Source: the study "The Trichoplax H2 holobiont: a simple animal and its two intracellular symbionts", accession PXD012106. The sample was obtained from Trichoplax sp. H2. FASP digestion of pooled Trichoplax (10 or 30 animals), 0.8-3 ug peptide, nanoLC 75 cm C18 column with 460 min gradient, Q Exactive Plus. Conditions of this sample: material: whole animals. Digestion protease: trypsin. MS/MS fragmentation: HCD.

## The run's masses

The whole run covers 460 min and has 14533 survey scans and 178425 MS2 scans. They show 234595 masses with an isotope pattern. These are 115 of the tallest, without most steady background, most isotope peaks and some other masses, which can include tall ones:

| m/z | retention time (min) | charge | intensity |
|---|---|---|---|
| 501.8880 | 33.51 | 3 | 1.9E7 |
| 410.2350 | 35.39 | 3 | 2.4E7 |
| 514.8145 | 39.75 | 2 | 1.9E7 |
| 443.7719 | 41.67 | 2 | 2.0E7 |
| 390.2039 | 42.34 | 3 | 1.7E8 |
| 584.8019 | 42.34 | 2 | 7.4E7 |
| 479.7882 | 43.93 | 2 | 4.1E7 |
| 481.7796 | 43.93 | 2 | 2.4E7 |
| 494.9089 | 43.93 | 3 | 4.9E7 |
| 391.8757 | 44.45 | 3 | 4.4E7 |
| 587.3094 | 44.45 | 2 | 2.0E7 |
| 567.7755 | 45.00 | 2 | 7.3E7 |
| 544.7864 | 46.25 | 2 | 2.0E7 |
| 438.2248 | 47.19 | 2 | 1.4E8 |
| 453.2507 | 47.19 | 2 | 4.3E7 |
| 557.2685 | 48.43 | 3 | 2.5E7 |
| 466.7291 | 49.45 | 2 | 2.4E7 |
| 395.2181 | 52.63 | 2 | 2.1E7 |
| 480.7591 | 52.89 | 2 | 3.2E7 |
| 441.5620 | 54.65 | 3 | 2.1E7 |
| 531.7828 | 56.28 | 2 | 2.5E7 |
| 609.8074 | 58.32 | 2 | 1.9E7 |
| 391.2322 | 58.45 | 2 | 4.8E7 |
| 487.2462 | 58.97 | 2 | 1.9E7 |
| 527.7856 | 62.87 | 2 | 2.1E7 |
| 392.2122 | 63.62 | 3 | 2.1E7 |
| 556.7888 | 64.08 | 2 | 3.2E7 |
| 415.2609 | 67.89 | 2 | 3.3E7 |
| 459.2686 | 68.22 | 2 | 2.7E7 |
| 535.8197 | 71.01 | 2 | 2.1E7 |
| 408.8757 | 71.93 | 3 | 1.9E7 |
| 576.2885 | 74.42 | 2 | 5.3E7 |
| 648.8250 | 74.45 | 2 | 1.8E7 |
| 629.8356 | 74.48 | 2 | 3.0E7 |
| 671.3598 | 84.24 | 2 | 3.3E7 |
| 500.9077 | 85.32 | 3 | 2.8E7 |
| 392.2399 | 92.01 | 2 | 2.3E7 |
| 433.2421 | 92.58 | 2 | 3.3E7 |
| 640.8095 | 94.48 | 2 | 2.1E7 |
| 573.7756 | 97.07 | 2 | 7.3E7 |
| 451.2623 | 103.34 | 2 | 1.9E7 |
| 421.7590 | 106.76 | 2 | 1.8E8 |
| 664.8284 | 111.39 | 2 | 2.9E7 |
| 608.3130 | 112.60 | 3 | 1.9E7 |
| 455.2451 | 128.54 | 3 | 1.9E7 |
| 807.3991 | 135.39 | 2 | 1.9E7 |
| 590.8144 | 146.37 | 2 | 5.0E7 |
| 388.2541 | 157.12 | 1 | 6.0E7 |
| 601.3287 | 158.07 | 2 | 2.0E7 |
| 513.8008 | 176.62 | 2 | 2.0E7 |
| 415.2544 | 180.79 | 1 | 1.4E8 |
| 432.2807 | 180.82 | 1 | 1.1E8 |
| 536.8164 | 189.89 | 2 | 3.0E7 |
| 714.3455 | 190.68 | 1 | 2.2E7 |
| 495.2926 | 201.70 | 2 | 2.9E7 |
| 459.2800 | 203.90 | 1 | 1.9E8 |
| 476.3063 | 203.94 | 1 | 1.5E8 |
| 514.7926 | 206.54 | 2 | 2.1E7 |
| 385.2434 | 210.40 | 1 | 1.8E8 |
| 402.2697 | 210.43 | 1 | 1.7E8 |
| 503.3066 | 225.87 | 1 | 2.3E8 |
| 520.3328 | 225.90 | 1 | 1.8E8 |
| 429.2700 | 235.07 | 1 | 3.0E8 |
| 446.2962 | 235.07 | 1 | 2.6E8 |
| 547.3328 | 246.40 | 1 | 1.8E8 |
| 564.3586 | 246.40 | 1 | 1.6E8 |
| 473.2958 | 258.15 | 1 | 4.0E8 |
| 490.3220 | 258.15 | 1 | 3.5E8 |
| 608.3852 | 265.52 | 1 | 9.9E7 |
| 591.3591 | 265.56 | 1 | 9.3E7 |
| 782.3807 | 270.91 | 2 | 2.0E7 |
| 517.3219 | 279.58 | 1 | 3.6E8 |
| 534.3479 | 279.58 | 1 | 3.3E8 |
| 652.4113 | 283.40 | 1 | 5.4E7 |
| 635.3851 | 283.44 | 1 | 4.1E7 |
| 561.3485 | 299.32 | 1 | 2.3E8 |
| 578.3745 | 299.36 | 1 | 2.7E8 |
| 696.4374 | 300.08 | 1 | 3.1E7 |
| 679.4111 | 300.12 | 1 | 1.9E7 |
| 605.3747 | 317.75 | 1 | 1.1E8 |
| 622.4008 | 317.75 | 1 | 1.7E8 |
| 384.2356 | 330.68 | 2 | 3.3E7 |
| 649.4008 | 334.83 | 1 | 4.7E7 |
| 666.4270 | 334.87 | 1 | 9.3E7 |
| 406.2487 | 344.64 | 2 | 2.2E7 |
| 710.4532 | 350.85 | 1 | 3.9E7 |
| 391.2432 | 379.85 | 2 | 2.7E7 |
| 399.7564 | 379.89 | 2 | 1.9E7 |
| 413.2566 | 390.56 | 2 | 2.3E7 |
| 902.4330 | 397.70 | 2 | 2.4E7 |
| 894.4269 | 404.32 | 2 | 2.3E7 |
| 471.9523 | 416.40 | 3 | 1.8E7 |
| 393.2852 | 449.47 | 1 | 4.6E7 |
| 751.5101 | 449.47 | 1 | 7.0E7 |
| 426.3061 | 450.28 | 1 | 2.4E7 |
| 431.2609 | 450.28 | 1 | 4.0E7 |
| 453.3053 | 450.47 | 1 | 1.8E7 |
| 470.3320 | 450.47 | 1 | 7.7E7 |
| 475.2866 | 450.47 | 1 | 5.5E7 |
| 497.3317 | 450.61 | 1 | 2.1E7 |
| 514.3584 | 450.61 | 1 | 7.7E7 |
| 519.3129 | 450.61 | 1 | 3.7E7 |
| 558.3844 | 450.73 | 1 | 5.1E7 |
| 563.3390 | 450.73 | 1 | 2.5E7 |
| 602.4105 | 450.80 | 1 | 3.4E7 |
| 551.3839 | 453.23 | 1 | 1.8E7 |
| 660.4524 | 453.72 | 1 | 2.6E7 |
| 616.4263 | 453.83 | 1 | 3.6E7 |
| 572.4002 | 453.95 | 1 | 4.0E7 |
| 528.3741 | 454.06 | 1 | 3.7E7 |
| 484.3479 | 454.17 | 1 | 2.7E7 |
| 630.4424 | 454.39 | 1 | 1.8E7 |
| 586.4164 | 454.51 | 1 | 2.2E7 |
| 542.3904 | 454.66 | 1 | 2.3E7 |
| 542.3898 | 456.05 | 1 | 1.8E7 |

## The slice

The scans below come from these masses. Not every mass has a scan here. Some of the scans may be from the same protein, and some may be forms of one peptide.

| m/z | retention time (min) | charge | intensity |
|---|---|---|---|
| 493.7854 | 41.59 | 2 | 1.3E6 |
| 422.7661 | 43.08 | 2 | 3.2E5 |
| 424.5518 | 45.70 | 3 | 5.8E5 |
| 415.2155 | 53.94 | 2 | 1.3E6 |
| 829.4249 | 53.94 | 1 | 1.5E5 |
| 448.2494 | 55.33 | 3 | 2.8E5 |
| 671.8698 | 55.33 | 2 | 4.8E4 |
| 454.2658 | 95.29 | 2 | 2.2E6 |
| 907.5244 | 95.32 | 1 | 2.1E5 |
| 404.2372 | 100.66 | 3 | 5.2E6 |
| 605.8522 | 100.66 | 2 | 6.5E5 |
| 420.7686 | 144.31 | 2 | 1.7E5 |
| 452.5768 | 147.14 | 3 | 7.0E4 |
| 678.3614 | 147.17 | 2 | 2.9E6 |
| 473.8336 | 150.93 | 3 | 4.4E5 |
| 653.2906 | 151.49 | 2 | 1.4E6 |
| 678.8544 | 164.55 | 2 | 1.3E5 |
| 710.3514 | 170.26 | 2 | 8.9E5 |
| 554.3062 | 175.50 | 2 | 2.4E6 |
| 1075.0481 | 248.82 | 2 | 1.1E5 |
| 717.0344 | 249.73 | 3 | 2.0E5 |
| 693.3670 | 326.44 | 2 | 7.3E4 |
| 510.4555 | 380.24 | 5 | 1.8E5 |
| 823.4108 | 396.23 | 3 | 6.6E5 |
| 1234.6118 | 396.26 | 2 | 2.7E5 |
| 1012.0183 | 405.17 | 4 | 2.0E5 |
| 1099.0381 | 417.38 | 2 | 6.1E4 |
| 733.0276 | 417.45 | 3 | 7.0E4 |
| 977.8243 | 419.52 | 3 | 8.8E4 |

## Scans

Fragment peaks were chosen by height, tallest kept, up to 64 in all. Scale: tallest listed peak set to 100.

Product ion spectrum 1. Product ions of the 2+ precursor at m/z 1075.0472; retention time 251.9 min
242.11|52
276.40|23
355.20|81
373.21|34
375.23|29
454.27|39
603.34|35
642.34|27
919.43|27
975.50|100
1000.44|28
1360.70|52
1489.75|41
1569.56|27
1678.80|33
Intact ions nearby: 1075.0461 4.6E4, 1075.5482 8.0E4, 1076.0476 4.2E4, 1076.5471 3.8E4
Candidate: ATSIVSTEGNTIASDVDLVEK (90%)
Source protein: Dolichyl-diphosphooligosaccharide--protein glycosyltransferase subunit 2 (TRIADDRAFT_64329, B3SAA0, Trichoplax adhaerens)
Assigned peaks: 242.11 is b3-H2O; 355.20 is b4-H2O; 373.21 is b4; 375.23 is y3; 454.27 is b5-H2O; 603.34 is y5; 642.34 is b7-H2O; 975.50 is y9; 1360.70 is y13; 1489.75 is y14

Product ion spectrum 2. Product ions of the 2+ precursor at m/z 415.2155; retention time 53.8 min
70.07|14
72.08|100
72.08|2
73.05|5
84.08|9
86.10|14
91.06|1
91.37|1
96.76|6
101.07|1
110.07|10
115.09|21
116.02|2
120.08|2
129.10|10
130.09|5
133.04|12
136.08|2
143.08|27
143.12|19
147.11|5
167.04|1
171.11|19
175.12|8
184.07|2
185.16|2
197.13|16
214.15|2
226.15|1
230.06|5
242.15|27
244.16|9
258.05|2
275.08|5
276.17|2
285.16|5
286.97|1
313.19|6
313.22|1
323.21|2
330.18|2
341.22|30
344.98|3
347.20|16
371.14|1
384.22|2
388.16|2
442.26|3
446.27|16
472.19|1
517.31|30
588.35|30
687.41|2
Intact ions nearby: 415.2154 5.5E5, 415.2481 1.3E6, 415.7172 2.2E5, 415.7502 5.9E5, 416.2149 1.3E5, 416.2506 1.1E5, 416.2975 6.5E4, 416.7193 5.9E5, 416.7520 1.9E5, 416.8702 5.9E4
Candidate: C(cam)NLTPPK (99%)
Source protein: Dolichyl-diphosphooligosaccharide--protein glycosyltransferase subunit 2 (TRIADDRAFT_64329, B3SAA0, Trichoplax adhaerens)
Assigned peaks: 70.07 is imm. P; 84.08 is imm. K-NH3; 86.10 is imm. L/I; 129.10 is y1-H2O; 130.09 is y1-NH3; 133.04 is a1; 147.11 is y1; 226.15 is y2-H2O; 244.16 is y2; 258.05 is b2-NH3; 275.08 is b2; 323.21 is y3-H2O; 341.22 is y3; 371.14 is b3-NH3; 388.16 is b3; 442.26 is y4; 472.19 is b4-NH3

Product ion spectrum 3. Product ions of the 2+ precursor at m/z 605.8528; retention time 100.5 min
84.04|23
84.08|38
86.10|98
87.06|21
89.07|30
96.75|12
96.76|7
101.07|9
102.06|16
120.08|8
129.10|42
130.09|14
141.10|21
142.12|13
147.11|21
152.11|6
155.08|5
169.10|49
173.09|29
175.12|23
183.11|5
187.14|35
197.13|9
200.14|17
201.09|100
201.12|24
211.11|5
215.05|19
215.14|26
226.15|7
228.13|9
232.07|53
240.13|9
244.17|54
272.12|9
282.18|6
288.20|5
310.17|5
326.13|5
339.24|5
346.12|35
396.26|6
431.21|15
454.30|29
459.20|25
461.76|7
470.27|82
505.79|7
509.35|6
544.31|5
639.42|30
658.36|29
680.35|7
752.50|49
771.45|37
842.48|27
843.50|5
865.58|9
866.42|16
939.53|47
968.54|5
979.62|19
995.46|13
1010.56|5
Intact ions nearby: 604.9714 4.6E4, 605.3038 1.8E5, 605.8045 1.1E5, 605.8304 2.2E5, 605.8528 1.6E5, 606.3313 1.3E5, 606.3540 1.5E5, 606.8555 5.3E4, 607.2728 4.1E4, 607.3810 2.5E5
Candidate: AC(cam)NILGKPLPK (99%)
Source protein: Dolichyl-diphosphooligosaccharide--protein glycosyltransferase subunit 2 (TRIADDRAFT_64329, B3SAA0, Trichoplax adhaerens)
Assigned peaks: 84.08 is imm. K-NH3; 86.10 is imm. L/I; 87.06 is imm. N; 129.10 is y1-H2O; 130.09 is y1-NH3; 147.11 is y1; 226.15 is y2-H2O; 232.07 is b2; 244.17 is y2; 346.12 is b3; 396.26 is internal LGKP; 431.21 is a4; 454.30 is y4; 459.20 is b4; 639.42 is y6; 752.50 is y7; 865.58 is y8; 979.62 is y9

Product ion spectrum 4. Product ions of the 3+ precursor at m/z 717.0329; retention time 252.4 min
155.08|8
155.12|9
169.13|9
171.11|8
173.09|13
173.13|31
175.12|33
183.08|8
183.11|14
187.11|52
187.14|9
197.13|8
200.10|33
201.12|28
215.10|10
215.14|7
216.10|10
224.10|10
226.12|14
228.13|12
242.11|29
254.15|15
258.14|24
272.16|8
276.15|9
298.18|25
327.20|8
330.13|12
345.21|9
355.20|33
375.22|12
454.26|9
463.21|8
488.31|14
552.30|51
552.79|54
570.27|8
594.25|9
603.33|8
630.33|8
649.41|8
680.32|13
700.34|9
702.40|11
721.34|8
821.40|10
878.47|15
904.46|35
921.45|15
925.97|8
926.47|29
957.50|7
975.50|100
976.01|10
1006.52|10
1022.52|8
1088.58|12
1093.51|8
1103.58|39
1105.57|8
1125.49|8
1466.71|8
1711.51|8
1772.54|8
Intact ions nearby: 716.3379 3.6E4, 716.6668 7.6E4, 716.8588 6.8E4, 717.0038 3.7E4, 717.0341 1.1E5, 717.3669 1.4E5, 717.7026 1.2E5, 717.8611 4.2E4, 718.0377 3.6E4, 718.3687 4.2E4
The same neutral mass as scan 1, at another charge. The peaks in common include that scan's y3, y5 and y9.
Candidate: ATSIVSTEGNTIASDVDLVEK (90%)
Source protein: Dolichyl-diphosphooligosaccharide--protein glycosyltransferase subunit 2 (TRIADDRAFT_64329, B3SAA0, Trichoplax adhaerens)
Assigned peaks: 155.08 is b2-H2O; 173.09 is b2; 242.11 is b3-H2O; 254.15 is internal IAS-H2O; 258.14 is y2-H2O; 272.16 is internal IAS; 276.15 is y2; 330.13 is internal DVD; 355.20 is b4-H2O; 375.22 is y3; 454.26 is b5-H2O; 488.31 is y4; 603.33 is y5; 702.40 is y6; 904.46 is y8; 975.50 is y9; 1088.58 is y10

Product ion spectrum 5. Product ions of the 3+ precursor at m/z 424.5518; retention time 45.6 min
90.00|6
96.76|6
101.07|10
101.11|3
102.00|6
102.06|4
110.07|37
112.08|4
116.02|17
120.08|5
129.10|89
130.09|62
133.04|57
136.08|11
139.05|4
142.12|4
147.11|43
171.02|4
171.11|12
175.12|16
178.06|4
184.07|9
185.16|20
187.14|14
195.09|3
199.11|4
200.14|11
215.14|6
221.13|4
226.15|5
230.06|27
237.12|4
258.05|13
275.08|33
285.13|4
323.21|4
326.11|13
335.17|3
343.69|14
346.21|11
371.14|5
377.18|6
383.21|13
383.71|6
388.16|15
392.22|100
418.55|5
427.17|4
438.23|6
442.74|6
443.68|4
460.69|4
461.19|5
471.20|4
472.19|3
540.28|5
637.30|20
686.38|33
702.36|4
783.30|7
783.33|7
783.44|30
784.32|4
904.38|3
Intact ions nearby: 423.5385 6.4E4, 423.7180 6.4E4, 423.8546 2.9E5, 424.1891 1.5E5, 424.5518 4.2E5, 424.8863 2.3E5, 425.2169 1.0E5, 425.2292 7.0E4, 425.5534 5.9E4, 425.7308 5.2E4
Relative to scan 2, the neutral mass is about 442.22 Da heavier. Shared peaks include scan 2's b2, b3 and y1. Shifted by that mass: scan 2's y2 to 686.38 (y6 here), y3 to 783.44 (y7 here).
Candidate: C(cam)NLTPPKDAQK (99%)
Source protein: Dolichyl-diphosphooligosaccharide--protein glycosyltransferase subunit 2 (TRIADDRAFT_64329, B3SAA0, Trichoplax adhaerens)
Assigned peaks: 101.07 is imm. Q; 101.11 is imm. K; 129.10 is y1-H2O; 130.09 is y1-NH3; 133.04 is a1; 147.11 is y1; 171.11 is internal TP-CO; 187.14 is internal LT-CO; 199.11 is internal TP; 215.14 is internal LT; 226.15 is internal PK; 258.05 is b2-NH3; 275.08 is b2; 323.21 is internal PPK; 343.69 is y6++; 346.21 is y3; 371.14 is b3-NH3; 383.21 is y7-H2O++; 383.71 is y7-NH3++; 388.16 is b3; 392.22 is y7++; 418.55 is parent-H2O+++; 438.23 is internal PPKD; 442.74 is y8++; 471.20 is b4-H2O; 472.19 is b4-NH3; 540.28 is internal PKDAQ; 686.38 is y6; 783.44 is y7

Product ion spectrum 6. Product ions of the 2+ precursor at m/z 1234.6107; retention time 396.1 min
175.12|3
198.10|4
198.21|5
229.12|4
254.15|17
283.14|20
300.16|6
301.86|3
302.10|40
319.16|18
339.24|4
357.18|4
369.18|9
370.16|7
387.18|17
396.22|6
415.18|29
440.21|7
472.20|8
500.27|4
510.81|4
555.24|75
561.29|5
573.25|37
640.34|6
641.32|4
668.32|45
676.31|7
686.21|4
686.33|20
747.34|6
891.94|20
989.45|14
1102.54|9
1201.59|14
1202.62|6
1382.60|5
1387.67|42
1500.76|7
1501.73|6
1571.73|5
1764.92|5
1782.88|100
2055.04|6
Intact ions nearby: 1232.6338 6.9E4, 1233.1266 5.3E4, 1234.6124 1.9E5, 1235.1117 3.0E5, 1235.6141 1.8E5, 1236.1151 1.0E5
Candidate: DADIGTIPNAIGEVLNQADEIGDK (99%)
Source protein: Dolichyl-diphosphooligosaccharide--protein glycosyltransferase subunit 2 (TRIADDRAFT_64329, B3SAA0, Trichoplax adhaerens)
Assigned peaks: 229.12 is internal DI; 283.14 is internal PNA; 300.16 is internal ADI; 302.10 is b3; 319.16 is y3; 357.18 is internal ADIG; 387.18 is a4; 396.22 is internal IPNA; 415.18 is b4; 472.20 is b5; 555.24 is b6-H2O; 561.29 is y5; 573.25 is b6; 668.32 is b7-H2O; 676.31 is y6; 686.33 is b7; 747.34 is y7; 891.94 is y17++; 989.45 is y9; 1102.54 is y10; 1201.59 is y11; 1387.67 is y13; 1500.76 is y14; 1782.88 is y17

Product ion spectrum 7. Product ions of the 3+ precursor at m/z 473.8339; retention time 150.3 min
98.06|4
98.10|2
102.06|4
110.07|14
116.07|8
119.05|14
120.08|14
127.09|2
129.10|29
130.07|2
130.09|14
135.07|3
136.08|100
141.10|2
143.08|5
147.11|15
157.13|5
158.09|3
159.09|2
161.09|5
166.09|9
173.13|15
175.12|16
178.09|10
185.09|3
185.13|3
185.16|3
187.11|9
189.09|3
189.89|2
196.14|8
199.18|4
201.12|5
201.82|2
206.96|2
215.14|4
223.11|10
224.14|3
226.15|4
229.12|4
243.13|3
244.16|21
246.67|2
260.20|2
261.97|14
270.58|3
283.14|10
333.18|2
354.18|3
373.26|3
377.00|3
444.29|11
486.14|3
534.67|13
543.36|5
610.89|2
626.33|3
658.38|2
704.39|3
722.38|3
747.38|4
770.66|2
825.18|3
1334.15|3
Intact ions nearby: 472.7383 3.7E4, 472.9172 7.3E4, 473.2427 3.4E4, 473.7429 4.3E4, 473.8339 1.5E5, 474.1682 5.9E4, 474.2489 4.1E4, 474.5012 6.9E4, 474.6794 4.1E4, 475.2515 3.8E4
Candidate: no peptide assigned

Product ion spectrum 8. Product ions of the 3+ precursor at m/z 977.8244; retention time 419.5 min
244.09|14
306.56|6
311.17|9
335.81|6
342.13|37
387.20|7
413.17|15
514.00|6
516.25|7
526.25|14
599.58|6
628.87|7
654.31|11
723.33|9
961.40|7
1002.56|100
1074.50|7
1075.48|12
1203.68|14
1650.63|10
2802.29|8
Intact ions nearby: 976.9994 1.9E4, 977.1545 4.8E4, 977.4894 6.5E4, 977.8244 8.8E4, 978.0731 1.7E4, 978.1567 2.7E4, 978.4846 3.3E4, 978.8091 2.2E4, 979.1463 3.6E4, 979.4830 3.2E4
Candidate: C(cam)LLESQDDIPEDALQSIPFLELLDR isolated at M+2 (60%); or other (40%)
Source protein: Uncharacterized protein (TRIADDRAFT_57860, B3S1R7, Trichoplax adhaerens), if the peptide is right
Assigned peaks: 244.09 is internal QD; 342.13 is internal PED; 387.20 is b3; 413.17 is internal PEDA; 516.25 is b4; 654.31 is internal PEDALQ; 961.40 is b8; 1002.56 is y8; 1074.50 is b9

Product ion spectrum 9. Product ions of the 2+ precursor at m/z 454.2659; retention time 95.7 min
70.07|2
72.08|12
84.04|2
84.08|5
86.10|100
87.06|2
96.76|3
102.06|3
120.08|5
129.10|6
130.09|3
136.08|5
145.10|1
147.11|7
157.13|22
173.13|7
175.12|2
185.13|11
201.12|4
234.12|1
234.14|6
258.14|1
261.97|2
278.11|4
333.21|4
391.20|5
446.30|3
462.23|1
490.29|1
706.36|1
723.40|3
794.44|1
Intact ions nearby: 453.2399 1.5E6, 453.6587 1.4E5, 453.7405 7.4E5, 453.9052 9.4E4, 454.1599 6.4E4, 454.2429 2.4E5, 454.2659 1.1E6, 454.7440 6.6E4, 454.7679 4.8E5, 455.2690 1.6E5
Candidate: LANYIVSK (99%)
Source protein: Dolichyl-diphosphooligosaccharide--protein glycosyltransferase subunit 2 (TRIADDRAFT_64329, B3SAA0, Trichoplax adhaerens)
Assigned peaks: 72.08 is imm. V; 84.08 is imm. K-NH3; 86.10 is imm. L/I; 87.06 is imm. N; 129.10 is y1-H2O; 130.09 is y1-NH3; 136.08 is imm. Y; 147.11 is y1; 157.13 is a2; 185.13 is b2; 234.14 is y2; 278.11 is internal NY; 333.21 is y3; 391.20 is internal NYI; 446.30 is y4; 462.23 is b4; 723.40 is y6; 794.44 is y7

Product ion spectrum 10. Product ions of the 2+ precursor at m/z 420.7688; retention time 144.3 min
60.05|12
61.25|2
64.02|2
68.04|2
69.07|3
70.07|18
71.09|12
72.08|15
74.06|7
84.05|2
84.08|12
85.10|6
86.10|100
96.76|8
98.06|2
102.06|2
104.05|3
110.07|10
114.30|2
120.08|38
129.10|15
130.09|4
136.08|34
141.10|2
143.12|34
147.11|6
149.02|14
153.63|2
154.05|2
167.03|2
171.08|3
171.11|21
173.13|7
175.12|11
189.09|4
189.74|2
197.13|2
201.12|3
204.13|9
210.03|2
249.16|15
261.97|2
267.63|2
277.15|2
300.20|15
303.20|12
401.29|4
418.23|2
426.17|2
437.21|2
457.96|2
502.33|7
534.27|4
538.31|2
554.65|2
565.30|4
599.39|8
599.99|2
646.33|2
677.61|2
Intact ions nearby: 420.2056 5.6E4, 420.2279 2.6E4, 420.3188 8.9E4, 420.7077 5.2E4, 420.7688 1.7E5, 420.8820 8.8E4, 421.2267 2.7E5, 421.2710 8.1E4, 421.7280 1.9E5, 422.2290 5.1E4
Candidate: GLAPTIIR (95%)
Source protein: Uncharacterized protein (TRIADDRAFT_5000, B3RXC4, Trichoplax adhaerens)
Assigned peaks: 70.07 is imm. P; 74.06 is imm. T; 86.10 is imm. L/I; 143.12 is a2; 171.11 is b2; 175.12 is y1; 300.20 is y5++; 401.29 is y3; 502.33 is y4; 599.39 is y5

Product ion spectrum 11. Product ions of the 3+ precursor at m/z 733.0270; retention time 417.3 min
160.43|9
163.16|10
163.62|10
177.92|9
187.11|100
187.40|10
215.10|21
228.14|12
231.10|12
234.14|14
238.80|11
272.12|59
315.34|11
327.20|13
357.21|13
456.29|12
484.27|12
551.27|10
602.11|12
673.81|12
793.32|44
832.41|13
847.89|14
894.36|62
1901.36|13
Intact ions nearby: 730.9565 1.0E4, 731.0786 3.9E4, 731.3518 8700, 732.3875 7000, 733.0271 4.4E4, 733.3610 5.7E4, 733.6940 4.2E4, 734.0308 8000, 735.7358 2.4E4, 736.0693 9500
Candidate: DVGIVVQFFNALTEEDADSK (90%)
Source protein: Uncharacterized protein (TRIADDRAFT_57860, B3S1R7, Trichoplax adhaerens)
Assigned peaks: 187.11 is a2; 215.10 is b2; 228.14 is internal VQ; 231.10 is internal TE; 234.14 is y2; 272.12 is b3; 327.20 is internal VVQ; 484.27 is b5; 793.32 is y7; 894.36 is y8

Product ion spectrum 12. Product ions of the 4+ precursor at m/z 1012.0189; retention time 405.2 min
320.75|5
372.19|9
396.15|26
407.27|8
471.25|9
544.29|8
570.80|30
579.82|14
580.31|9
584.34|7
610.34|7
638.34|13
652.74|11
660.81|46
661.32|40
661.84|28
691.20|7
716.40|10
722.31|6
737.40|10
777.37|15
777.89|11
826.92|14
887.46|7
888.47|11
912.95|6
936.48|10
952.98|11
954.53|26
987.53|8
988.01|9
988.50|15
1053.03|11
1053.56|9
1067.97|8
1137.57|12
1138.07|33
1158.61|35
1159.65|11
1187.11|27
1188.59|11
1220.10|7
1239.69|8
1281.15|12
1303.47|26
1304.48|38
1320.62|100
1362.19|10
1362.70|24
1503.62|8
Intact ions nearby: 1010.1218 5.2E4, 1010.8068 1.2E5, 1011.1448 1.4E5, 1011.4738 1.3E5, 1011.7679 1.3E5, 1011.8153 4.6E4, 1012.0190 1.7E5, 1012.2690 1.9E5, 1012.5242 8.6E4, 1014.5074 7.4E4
Candidate: AAQPYKDLVTAYYSVVGLEALNEKVPENQDVC(cam)AFIK isolated at M+2 (85%); or other (15%)
Source protein: Dolichyl-diphosphooligosaccharide--protein glycosyltransferase subunit 2 (TRIADDRAFT_64329, B3SAA0, Trichoplax adhaerens)
Assigned peaks: 372.19 is internal NEK; 407.27 is y3; 471.25 is internal NEKV; 544.29 is b10++; 570.80 is b11-H2O++; 579.82 is b11++; 638.34 is y5; 660.81 is y11++; 716.40 is internal PYKDLV; 737.40 is y6; 777.37 is b14-H2O++; 777.89 is b14-NH3++; 826.92 is b15-H2O++; 887.46 is b8; 888.47 is b8 iso1; 988.01 is y17++; 1137.57 is y20++; 1138.07 is y20++ iso1; 1158.61 is b11; 1187.11 is y21++; 1320.62 is y11; 1362.19 is b25++; 1362.70 is b25++ iso1

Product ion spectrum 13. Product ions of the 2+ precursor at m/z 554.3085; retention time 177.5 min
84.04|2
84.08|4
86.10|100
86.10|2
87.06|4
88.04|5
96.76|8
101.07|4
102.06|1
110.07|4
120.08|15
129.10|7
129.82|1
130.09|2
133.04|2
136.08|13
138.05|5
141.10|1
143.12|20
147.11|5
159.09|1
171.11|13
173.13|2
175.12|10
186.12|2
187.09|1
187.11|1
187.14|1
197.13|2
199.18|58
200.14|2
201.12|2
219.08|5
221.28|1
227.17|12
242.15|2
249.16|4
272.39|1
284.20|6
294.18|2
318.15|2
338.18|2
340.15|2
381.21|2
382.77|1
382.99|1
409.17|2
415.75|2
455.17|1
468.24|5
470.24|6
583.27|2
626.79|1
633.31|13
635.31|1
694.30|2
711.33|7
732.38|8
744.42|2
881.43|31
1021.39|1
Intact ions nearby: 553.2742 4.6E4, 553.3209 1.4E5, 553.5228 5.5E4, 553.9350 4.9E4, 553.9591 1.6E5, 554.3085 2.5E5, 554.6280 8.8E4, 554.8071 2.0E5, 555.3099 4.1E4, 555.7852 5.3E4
Candidate: LIGLQDSSFK (99%)
Source protein: Dolichyl-diphosphooligosaccharide--protein glycosyltransferase subunit 2 (TRIADDRAFT_64329, B3SAA0, Trichoplax adhaerens)
Assigned peaks: 84.04 is imm. Q-NH3; 84.08 is imm. K-NH3; 86.10 is imm. L/I; 88.04 is imm. D; 101.07 is imm. Q; 120.08 is imm. F; 129.10 is y1-H2O; 130.09 is y1-NH3; 143.12 is internal IG-CO; 147.11 is y1; 171.11 is internal IG; 199.18 is a2; 227.17 is b2; 242.15 is internal LQ; 284.20 is b3; 294.18 is y2; 381.21 is y3; 468.24 is y4; 583.27 is y5; 694.30 is y6-NH3; 711.33 is y6; 881.43 is y8

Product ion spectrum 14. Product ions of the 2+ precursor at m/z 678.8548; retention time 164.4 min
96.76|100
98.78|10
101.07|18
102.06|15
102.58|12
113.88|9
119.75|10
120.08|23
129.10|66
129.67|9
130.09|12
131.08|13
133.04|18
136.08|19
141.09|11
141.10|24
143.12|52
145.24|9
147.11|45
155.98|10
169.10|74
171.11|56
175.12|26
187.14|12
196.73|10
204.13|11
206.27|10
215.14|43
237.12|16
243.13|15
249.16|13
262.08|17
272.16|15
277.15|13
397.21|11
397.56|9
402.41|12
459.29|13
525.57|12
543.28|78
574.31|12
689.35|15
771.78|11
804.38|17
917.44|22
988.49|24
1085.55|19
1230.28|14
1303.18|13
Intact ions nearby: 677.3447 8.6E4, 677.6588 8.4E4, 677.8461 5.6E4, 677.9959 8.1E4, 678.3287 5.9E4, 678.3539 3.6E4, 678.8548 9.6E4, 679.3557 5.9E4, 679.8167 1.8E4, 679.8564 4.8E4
Candidate: GLTPAIDN(deam)DQAIK (98%)
Source protein: Dolichyl-diphosphooligosaccharide--protein glycosyltransferase subunit 2 (TRIADDRAFT_64329, B3SAA0, Trichoplax adhaerens)
Assigned peaks: 101.07 is imm. Q; 129.10 is y1-H2O; 130.09 is y1-NH3; 143.12 is a2; 147.11 is y1; 171.11 is b2; 272.16 is b3; 397.21 is internal PAID; 459.29 is y4; 543.28 is y10++; 574.31 is y5; 689.35 is y6; 804.38 is y7; 917.44 is y8; 988.49 is y9; 1085.55 is y10

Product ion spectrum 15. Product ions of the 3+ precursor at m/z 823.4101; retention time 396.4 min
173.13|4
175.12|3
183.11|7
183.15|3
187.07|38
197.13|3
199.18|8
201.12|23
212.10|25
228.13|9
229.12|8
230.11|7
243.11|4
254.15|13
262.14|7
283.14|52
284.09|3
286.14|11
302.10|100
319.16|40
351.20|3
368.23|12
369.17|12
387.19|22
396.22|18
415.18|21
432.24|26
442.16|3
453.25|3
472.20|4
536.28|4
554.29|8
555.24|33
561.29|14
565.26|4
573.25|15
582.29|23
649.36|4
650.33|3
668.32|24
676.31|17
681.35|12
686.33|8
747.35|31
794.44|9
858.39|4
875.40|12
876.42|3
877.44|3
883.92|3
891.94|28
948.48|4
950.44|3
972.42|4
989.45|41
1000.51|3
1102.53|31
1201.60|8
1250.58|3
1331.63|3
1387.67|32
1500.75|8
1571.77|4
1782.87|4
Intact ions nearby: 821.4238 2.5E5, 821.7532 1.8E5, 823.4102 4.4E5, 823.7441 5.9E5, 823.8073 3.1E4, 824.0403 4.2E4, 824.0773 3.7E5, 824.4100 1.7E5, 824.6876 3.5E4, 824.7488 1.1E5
Same neutral mass as scan 6, in a different charge state and at about the same time. Shared peaks include scan 6's y7, y9, y10, y11, y13, y14, y17 and y17++.
Candidate: DADIGTIPNAIGEVLNQADEIGDK (99%)
Source protein: Dolichyl-diphosphooligosaccharide--protein glycosyltransferase subunit 2 (TRIADDRAFT_64329, B3SAA0, Trichoplax adhaerens)
Assigned peaks: 187.07 is b2; 201.12 is internal DI-CO; 212.10 is internal PN; 228.13 is internal LN; 229.12 is internal DI; 243.11 is internal NQ; 262.14 is y2; 283.14 is internal PNA; 284.09 is b3-H2O; 286.14 is internal DIG; 302.10 is b3; 319.16 is y3; 387.19 is a4; 396.22 is internal IPNA; 415.18 is b4; 432.24 is y4; 453.25 is internal PNAIG; 472.20 is b5; 555.24 is b6-H2O; 561.29 is y5; 573.25 is b6; 582.29 is internal PNAIGE; 668.32 is b7-H2O; 676.31 is y6; 686.33 is b7; 747.35 is y7; 858.39 is y8-NH3; 875.40 is y8; 891.94 is y17++; 948.48 is y18++; 972.42 is y9-NH3; 989.45 is y9; 1102.53 is y10; 1201.60 is y11; 1250.58 is b13-NH3; 1387.67 is y13; 1500.75 is y14; 1782.87 is y17

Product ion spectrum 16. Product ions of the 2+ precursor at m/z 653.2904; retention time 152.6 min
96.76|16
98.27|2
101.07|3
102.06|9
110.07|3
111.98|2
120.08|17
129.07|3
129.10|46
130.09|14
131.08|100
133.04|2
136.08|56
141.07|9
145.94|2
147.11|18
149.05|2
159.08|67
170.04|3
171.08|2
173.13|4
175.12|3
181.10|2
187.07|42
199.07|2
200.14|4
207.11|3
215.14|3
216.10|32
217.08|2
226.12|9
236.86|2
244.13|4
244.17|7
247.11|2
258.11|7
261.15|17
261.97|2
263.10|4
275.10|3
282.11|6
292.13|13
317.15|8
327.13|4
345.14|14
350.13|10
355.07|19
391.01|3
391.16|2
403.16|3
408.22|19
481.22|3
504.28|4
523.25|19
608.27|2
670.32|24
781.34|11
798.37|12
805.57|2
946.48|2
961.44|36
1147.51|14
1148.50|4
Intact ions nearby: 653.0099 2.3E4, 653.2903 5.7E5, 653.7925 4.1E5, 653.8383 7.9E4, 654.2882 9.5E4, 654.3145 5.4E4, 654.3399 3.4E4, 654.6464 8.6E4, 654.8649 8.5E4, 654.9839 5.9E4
Candidate: SAGEYQFDFNK (99%)
Source protein: Dolichyl-diphosphooligosaccharide--protein glycosyltransferase subunit 2 (TRIADDRAFT_64329, B3SAA0, Trichoplax adhaerens)
Assigned peaks: 101.07 is imm. Q; 102.06 is imm. E; 120.08 is imm. F; 129.07 is internal AG; 129.10 is y1-H2O; 130.09 is y1-NH3; 131.08 is a2; 136.08 is imm. Y; 141.07 is b2-H2O; 147.11 is y1; 159.08 is b2; 187.07 is internal GE; 216.10 is b3; 244.13 is y2-NH3; 258.11 is internal AGE; 261.15 is y2; 263.10 is internal FD; 292.13 is internal YQ; 317.15 is a4; 327.13 is b4-H2O; 345.14 is b4; 350.13 is internal GEY; 408.22 is y3; 481.22 is y7++; 523.25 is y4; 670.32 is y5; 781.34 is y6-NH3; 798.37 is y6; 961.44 is y7; 1147.51 is y9

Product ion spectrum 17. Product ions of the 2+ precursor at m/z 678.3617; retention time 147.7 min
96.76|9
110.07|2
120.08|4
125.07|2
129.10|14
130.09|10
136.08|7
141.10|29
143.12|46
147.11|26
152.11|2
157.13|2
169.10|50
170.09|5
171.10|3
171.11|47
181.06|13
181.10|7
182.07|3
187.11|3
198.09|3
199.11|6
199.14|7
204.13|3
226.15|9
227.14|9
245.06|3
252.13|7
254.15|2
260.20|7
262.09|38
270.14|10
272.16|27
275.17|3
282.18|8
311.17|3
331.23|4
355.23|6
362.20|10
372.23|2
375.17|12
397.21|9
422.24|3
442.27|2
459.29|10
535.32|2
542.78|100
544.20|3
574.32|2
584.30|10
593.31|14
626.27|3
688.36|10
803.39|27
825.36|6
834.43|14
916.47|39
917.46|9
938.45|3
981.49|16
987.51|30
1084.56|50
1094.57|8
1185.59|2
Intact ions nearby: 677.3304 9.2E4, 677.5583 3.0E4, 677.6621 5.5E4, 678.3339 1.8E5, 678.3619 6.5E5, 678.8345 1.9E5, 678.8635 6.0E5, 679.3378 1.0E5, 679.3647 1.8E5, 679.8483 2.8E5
Against scan 14, the neutral mass is about 0.99 Da lighter. The peaks in common include that scan's b2, b3, y1, y4 and y5. Shifted by that mass: scan 14's y6 to 688.36, y7 to 803.39, y8 to 916.47, y9 to 987.51, y10 to 1084.56.
Candidate: GLTPAIDNDQAIK (99%)
Source protein: Dolichyl-diphosphooligosaccharide--protein glycosyltransferase subunit 2 (TRIADDRAFT_64329, B3SAA0, Trichoplax adhaerens)
Assigned peaks: 129.10 is y1-H2O; 130.09 is y1-NH3; 141.10 is internal PA-CO; 143.12 is a2; 147.11 is y1; 169.10 is internal PA; 171.11 is b2; 181.10 is internal TP-H2O; 199.11 is internal TP; 252.13 is internal TPA-H2O; 254.15 is b3-H2O; 260.20 is y2; 270.14 is internal TPA; 272.16 is b3; 282.18 is internal PAI; 331.23 is y3; 397.21 is internal PAID; 422.24 is b5-H2O; 442.27 is y4-NH3; 459.29 is y4; 535.32 is b6-H2O; 542.78 is y10++; 574.32 is y5; 584.30 is y11-H2O++; 593.31 is y11++; 626.27 is internal PAIDND; 688.36 is y6; 803.39 is y7; 916.47 is y8; 987.51 is y9; 1084.56 is y10
Likely interfering peptide: NM(ox)LFSGTNISAGK (2+), giving 204.13 is y2; 262.09 is b2; 275.17 is y3; 362.20 is y4; 375.17 is b3; 834.43 is y9; 981.49 is y10

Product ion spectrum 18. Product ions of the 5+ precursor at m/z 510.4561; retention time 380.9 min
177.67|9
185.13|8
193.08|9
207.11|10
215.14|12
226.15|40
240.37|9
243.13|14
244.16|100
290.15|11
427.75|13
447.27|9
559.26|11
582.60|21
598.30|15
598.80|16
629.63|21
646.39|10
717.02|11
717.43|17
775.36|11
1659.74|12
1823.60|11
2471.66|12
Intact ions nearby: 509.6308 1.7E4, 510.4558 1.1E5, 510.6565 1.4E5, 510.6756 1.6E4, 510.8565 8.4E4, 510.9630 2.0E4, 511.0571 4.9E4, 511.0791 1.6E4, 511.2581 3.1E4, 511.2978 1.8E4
Candidate: SALEKDDSTASHSFAFHAAAFLPK (60%); or other (40%)
Source protein: Dolichyl-diphosphooligosaccharide--protein glycosyltransferase subunit 2 (TRIADDRAFT_64329, B3SAA0, Trichoplax adhaerens), if the peptide is right
Assigned peaks: 226.15 is y2-H2O; 244.16 is y2; 290.15 is internal AAF; 427.75 is y8++; 646.39 is y6; 717.43 is y7

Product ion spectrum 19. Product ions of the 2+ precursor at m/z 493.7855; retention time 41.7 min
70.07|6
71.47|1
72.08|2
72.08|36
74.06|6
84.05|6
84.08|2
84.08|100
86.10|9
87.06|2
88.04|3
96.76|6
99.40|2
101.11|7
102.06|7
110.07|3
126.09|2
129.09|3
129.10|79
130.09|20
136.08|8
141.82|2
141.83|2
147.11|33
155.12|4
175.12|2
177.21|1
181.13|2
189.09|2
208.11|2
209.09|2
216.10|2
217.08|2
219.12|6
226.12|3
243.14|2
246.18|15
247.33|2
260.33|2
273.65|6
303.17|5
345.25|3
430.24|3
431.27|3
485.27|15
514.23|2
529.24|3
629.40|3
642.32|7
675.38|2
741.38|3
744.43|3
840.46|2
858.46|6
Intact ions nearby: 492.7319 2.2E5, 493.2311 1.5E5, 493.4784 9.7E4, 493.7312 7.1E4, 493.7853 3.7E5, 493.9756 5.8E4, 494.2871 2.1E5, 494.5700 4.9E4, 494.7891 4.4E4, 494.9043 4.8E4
Candidate: KNDGNIVVK (99%)
Source protein: Dolichyl-diphosphooligosaccharide--protein glycosyltransferase subunit 2 (TRIADDRAFT_64329, B3SAA0, Trichoplax adhaerens)
Assigned peaks: 72.08 is imm. V; 84.08 is imm. K-NH3; 86.10 is imm. L/I; 87.06 is imm. N; 88.04 is imm. D; 101.11 is a1; 129.10 is y1-H2O; 130.09 is y1-NH3; 147.11 is y1; 226.12 is b2-NH3; 243.14 is b2; 246.18 is y2; 345.25 is y3; 485.27 is parent-NH3++; 529.24 is b5; 629.40 is y6; 642.32 is b6; 741.38 is b7; 744.43 is y7; 840.46 is b8; 858.46 is y8

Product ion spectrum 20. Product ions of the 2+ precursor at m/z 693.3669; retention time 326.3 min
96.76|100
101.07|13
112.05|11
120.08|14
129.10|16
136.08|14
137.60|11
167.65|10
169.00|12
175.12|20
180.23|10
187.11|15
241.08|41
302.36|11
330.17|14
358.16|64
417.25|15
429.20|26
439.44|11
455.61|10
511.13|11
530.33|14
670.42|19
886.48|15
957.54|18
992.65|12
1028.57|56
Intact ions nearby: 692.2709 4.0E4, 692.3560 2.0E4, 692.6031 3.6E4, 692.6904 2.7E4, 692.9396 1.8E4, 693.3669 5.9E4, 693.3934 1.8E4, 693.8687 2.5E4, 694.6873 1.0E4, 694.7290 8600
Candidate: (ac)-TDVAANLELLER (90%)
Source protein: Uncharacterized protein (TRIADDRAFT_57860, B3S1R7, Trichoplax adhaerens)
Assigned peaks: 175.12 is y1; 241.08 is b2-H2O; 330.17 is a3; 358.16 is b3; 417.25 is y3; 429.20 is b4; 530.33 is y4; 957.54 is y8; 1028.57 is y9

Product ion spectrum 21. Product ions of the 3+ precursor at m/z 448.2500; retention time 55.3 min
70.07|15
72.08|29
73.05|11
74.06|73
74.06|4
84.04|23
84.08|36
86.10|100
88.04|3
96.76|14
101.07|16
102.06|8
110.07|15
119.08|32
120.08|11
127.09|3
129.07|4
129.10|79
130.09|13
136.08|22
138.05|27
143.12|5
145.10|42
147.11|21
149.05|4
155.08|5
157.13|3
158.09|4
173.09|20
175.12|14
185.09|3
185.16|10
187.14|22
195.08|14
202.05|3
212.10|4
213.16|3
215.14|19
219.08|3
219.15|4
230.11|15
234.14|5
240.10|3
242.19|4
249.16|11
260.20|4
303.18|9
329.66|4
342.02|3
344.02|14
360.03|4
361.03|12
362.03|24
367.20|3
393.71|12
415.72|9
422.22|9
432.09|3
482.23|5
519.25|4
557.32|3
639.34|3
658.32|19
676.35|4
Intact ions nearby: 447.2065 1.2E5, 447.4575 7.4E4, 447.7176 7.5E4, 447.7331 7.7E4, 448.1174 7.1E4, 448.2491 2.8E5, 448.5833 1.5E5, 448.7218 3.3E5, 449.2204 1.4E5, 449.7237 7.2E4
Candidate: TQTIIKPEEQR (95%)
Source protein: Uncharacterized protein (TRIADDRAFT_57860, B3S1R7, Trichoplax adhaerens)
Assigned peaks: 70.07 is imm. P; 74.06 is a1; 84.04 is imm. E-H2O; 84.08 is imm. K-NH3; 86.10 is imm. L/I; 101.07 is imm. Q; 102.06 is imm. E; 158.09 is y1-NH3; 175.12 is y1; 212.10 is b2-H2O; 230.11 is b2; 303.18 is y2; 329.66 is y5++; 393.71 is y6++; 658.32 is y5

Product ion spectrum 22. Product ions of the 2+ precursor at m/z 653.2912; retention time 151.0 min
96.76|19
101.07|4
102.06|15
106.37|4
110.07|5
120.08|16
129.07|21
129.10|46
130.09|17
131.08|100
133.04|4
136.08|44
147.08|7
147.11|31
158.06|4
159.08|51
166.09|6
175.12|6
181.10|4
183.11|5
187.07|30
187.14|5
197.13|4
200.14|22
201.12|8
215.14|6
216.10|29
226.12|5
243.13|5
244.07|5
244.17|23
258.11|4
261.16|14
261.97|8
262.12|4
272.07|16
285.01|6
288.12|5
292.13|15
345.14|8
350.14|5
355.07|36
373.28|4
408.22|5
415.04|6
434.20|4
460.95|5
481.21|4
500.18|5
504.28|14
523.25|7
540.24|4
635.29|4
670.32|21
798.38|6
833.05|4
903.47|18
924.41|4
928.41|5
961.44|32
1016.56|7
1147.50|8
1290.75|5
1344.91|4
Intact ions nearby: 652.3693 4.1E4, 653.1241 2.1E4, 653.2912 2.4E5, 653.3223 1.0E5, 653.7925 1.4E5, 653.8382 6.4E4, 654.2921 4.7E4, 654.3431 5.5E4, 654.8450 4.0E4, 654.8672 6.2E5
The same precursor as scan 16, but 2 min earlier. Recurring here: scan 16's y1, y2, y3, y4, y5, y6, y7 and y9.
Candidate: SAGEYQFDFNK (99%)
Source protein: Dolichyl-diphosphooligosaccharide--protein glycosyltransferase subunit 2 (TRIADDRAFT_64329, B3SAA0, Trichoplax adhaerens)
Assigned peaks: 101.07 is imm. Q; 102.06 is imm. E; 120.08 is imm. F; 129.07 is internal AG; 129.10 is y1-H2O; 130.09 is y1-NH3; 131.08 is a2; 136.08 is imm. Y; 147.11 is y1; 159.08 is b2; 187.07 is internal GE; 216.10 is b3; 258.11 is internal AGE; 261.16 is y2; 262.12 is internal FN; 292.13 is internal YQ; 345.14 is b4; 350.14 is internal GEY; 408.22 is y3; 523.25 is y4; 670.32 is y5; 798.38 is y6; 961.44 is y7; 1147.50 is y9

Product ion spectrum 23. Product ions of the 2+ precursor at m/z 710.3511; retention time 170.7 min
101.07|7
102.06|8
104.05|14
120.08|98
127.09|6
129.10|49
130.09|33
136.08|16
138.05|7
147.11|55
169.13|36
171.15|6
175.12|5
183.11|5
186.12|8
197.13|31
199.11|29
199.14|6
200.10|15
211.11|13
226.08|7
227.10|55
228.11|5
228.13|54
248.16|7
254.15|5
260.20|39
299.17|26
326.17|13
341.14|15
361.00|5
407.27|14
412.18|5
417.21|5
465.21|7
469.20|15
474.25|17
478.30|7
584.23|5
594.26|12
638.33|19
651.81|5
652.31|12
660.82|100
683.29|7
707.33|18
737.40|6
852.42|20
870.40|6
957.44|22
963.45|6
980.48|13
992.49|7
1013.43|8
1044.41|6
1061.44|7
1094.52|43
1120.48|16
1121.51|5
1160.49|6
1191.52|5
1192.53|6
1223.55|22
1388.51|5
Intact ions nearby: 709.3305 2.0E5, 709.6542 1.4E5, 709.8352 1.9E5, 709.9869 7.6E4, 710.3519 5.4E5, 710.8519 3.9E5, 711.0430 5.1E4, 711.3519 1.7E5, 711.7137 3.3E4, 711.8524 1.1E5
Candidate: VPENQDVC(cam)AFIK (99%)
Source protein: Dolichyl-diphosphooligosaccharide--protein glycosyltransferase subunit 2 (TRIADDRAFT_64329, B3SAA0, Trichoplax adhaerens)
Assigned peaks: 101.07 is imm. Q; 102.06 is imm. E; 120.08 is imm. F; 129.10 is y1-H2O; 130.09 is y1-NH3; 147.11 is y1; 169.13 is a2; 197.13 is b2; 199.11 is internal PE-CO; 227.10 is internal PE; 260.20 is y2; 326.17 is b3; 341.14 is internal PEN; 407.27 is y3; 469.20 is internal PENQ; 478.30 is y4; 584.23 is internal PENQD; 638.33 is y5; 651.81 is y11-H2O++; 652.31 is y11-NH3++; 660.82 is y11++; 683.29 is b6; 737.40 is y6; 852.42 is y7; 963.45 is y8-NH3; 980.48 is y8; 1013.43 is b9; 1094.52 is y9; 1160.49 is b10; 1223.55 is y10
Likely interfering peptide: INAYSYLEC(cam)SAK (2+), giving 228.13 is b2; 299.17 is b3; 465.21 is y4; 707.33 is y6; 870.40 is y7; 957.44 is y8; 1191.52 is y10

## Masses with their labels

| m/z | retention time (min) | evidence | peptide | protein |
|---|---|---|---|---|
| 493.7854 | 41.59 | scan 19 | KNDGNIVVK | Dolichyl-diphosphooligosaccharide--protein glycosyltransferase subunit 2 (B3SAA0) |
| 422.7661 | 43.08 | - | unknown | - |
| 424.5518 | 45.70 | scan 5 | C(cam)NLTPPKDAQK | Dolichyl-diphosphooligosaccharide--protein glycosyltransferase subunit 2 (B3SAA0) |
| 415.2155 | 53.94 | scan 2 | C(cam)NLTPPK | Dolichyl-diphosphooligosaccharide--protein glycosyltransferase subunit 2 (B3SAA0) |
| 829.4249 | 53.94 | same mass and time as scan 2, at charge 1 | C(cam)NLTPPK | Dolichyl-diphosphooligosaccharide--protein glycosyltransferase subunit 2 (B3SAA0) |
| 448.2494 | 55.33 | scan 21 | TQTIIKPEEQR | Uncharacterized protein (B3S1R7) |
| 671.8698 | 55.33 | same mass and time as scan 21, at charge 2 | TQTIIKPEEQR | Uncharacterized protein (B3S1R7) |
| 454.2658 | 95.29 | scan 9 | LANYIVSK | Dolichyl-diphosphooligosaccharide--protein glycosyltransferase subunit 2 (B3SAA0) |
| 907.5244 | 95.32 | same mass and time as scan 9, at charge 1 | LANYIVSK | Dolichyl-diphosphooligosaccharide--protein glycosyltransferase subunit 2 (B3SAA0) |
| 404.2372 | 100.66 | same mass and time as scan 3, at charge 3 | AC(cam)NILGKPLPK | Dolichyl-diphosphooligosaccharide--protein glycosyltransferase subunit 2 (B3SAA0) |
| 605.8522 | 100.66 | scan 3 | AC(cam)NILGKPLPK | Dolichyl-diphosphooligosaccharide--protein glycosyltransferase subunit 2 (B3SAA0) |
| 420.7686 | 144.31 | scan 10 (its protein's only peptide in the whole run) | GLAPTIIR | Uncharacterized protein (B3RXC4) (rests on one peptide) |
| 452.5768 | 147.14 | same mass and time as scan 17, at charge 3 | GLTPAIDNDQAIK | Dolichyl-diphosphooligosaccharide--protein glycosyltransferase subunit 2 (B3SAA0) |
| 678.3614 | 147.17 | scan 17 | GLTPAIDNDQAIK | Dolichyl-diphosphooligosaccharide--protein glycosyltransferase subunit 2 (B3SAA0) |
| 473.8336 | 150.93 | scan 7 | unknown | - |
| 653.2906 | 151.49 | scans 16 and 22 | SAGEYQFDFNK | Dolichyl-diphosphooligosaccharide--protein glycosyltransferase subunit 2 (B3SAA0) |
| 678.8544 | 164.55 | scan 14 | GLTPAIDN(deam)DQAIK | Dolichyl-diphosphooligosaccharide--protein glycosyltransferase subunit 2 (B3SAA0) |
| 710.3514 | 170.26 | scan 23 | VPENQDVC(cam)AFIK | Dolichyl-diphosphooligosaccharide--protein glycosyltransferase subunit 2 (B3SAA0) |
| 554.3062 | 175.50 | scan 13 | LIGLQDSSFK | Dolichyl-diphosphooligosaccharide--protein glycosyltransferase subunit 2 (B3SAA0) |
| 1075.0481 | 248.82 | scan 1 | ATSIVSTEGNTIASDVDLVEK | Dolichyl-diphosphooligosaccharide--protein glycosyltransferase subunit 2 (B3SAA0) |
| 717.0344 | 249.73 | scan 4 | ATSIVSTEGNTIASDVDLVEK | Dolichyl-diphosphooligosaccharide--protein glycosyltransferase subunit 2 (B3SAA0) |
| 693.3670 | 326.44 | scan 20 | (ac)-TDVAANLELLER | Uncharacterized protein (B3S1R7) |
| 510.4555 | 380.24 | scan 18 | SALEKDDSTASHSFAFHAAAFLPK (uncertain) | Dolichyl-diphosphooligosaccharide--protein glycosyltransferase subunit 2 (B3SAA0), if the peptide is right |
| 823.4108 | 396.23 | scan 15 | DADIGTIPNAIGEVLNQADEIGDK | Dolichyl-diphosphooligosaccharide--protein glycosyltransferase subunit 2 (B3SAA0) |
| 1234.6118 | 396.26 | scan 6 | DADIGTIPNAIGEVLNQADEIGDK | Dolichyl-diphosphooligosaccharide--protein glycosyltransferase subunit 2 (B3SAA0) |
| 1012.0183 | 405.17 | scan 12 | AAQPYKDLVTAYYSVVGLEALNEKVPENQDVC(cam)AFIK isolated at M+2 | Dolichyl-diphosphooligosaccharide--protein glycosyltransferase subunit 2 (B3SAA0) |
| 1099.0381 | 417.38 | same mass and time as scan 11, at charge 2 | DVGIVVQFFNALTEEDADSK | Uncharacterized protein (B3S1R7) |
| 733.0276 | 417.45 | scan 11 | DVGIVVQFFNALTEEDADSK | Uncharacterized protein (B3S1R7) |
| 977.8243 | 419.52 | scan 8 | C(cam)LLESQDDIPEDALQSIPFLELLDR isolated at M+2 (uncertain) | Uncharacterized protein (B3S1R7), if the peptide is right |

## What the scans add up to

- Scans 1, 2, 3, 4, 5, 6, 9, 12, 13, 14, 15, 16, 17, 19, 22 and 23: 12 peptides of Dolichyl-diphosphooligosaccharide--protein glycosyltransferase subunit 2 (TRIADDRAFT_64329, B3SAA0, Trichoplax adhaerens). These scans cover residues 40-75, 97-107, 171-194, 220-240, 280-299, 304-335 and 358-367 of its 634 residues. Scan 18 may belong here too.
- Scans 11, 20 and 21: 3 peptides of Uncharacterized protein (TRIADDRAFT_57860, B3S1R7, Trichoplax adhaerens). These scans cover residues 2-13, 279-289 and 399-418 of its 1686 residues. Scan 8 may belong here too.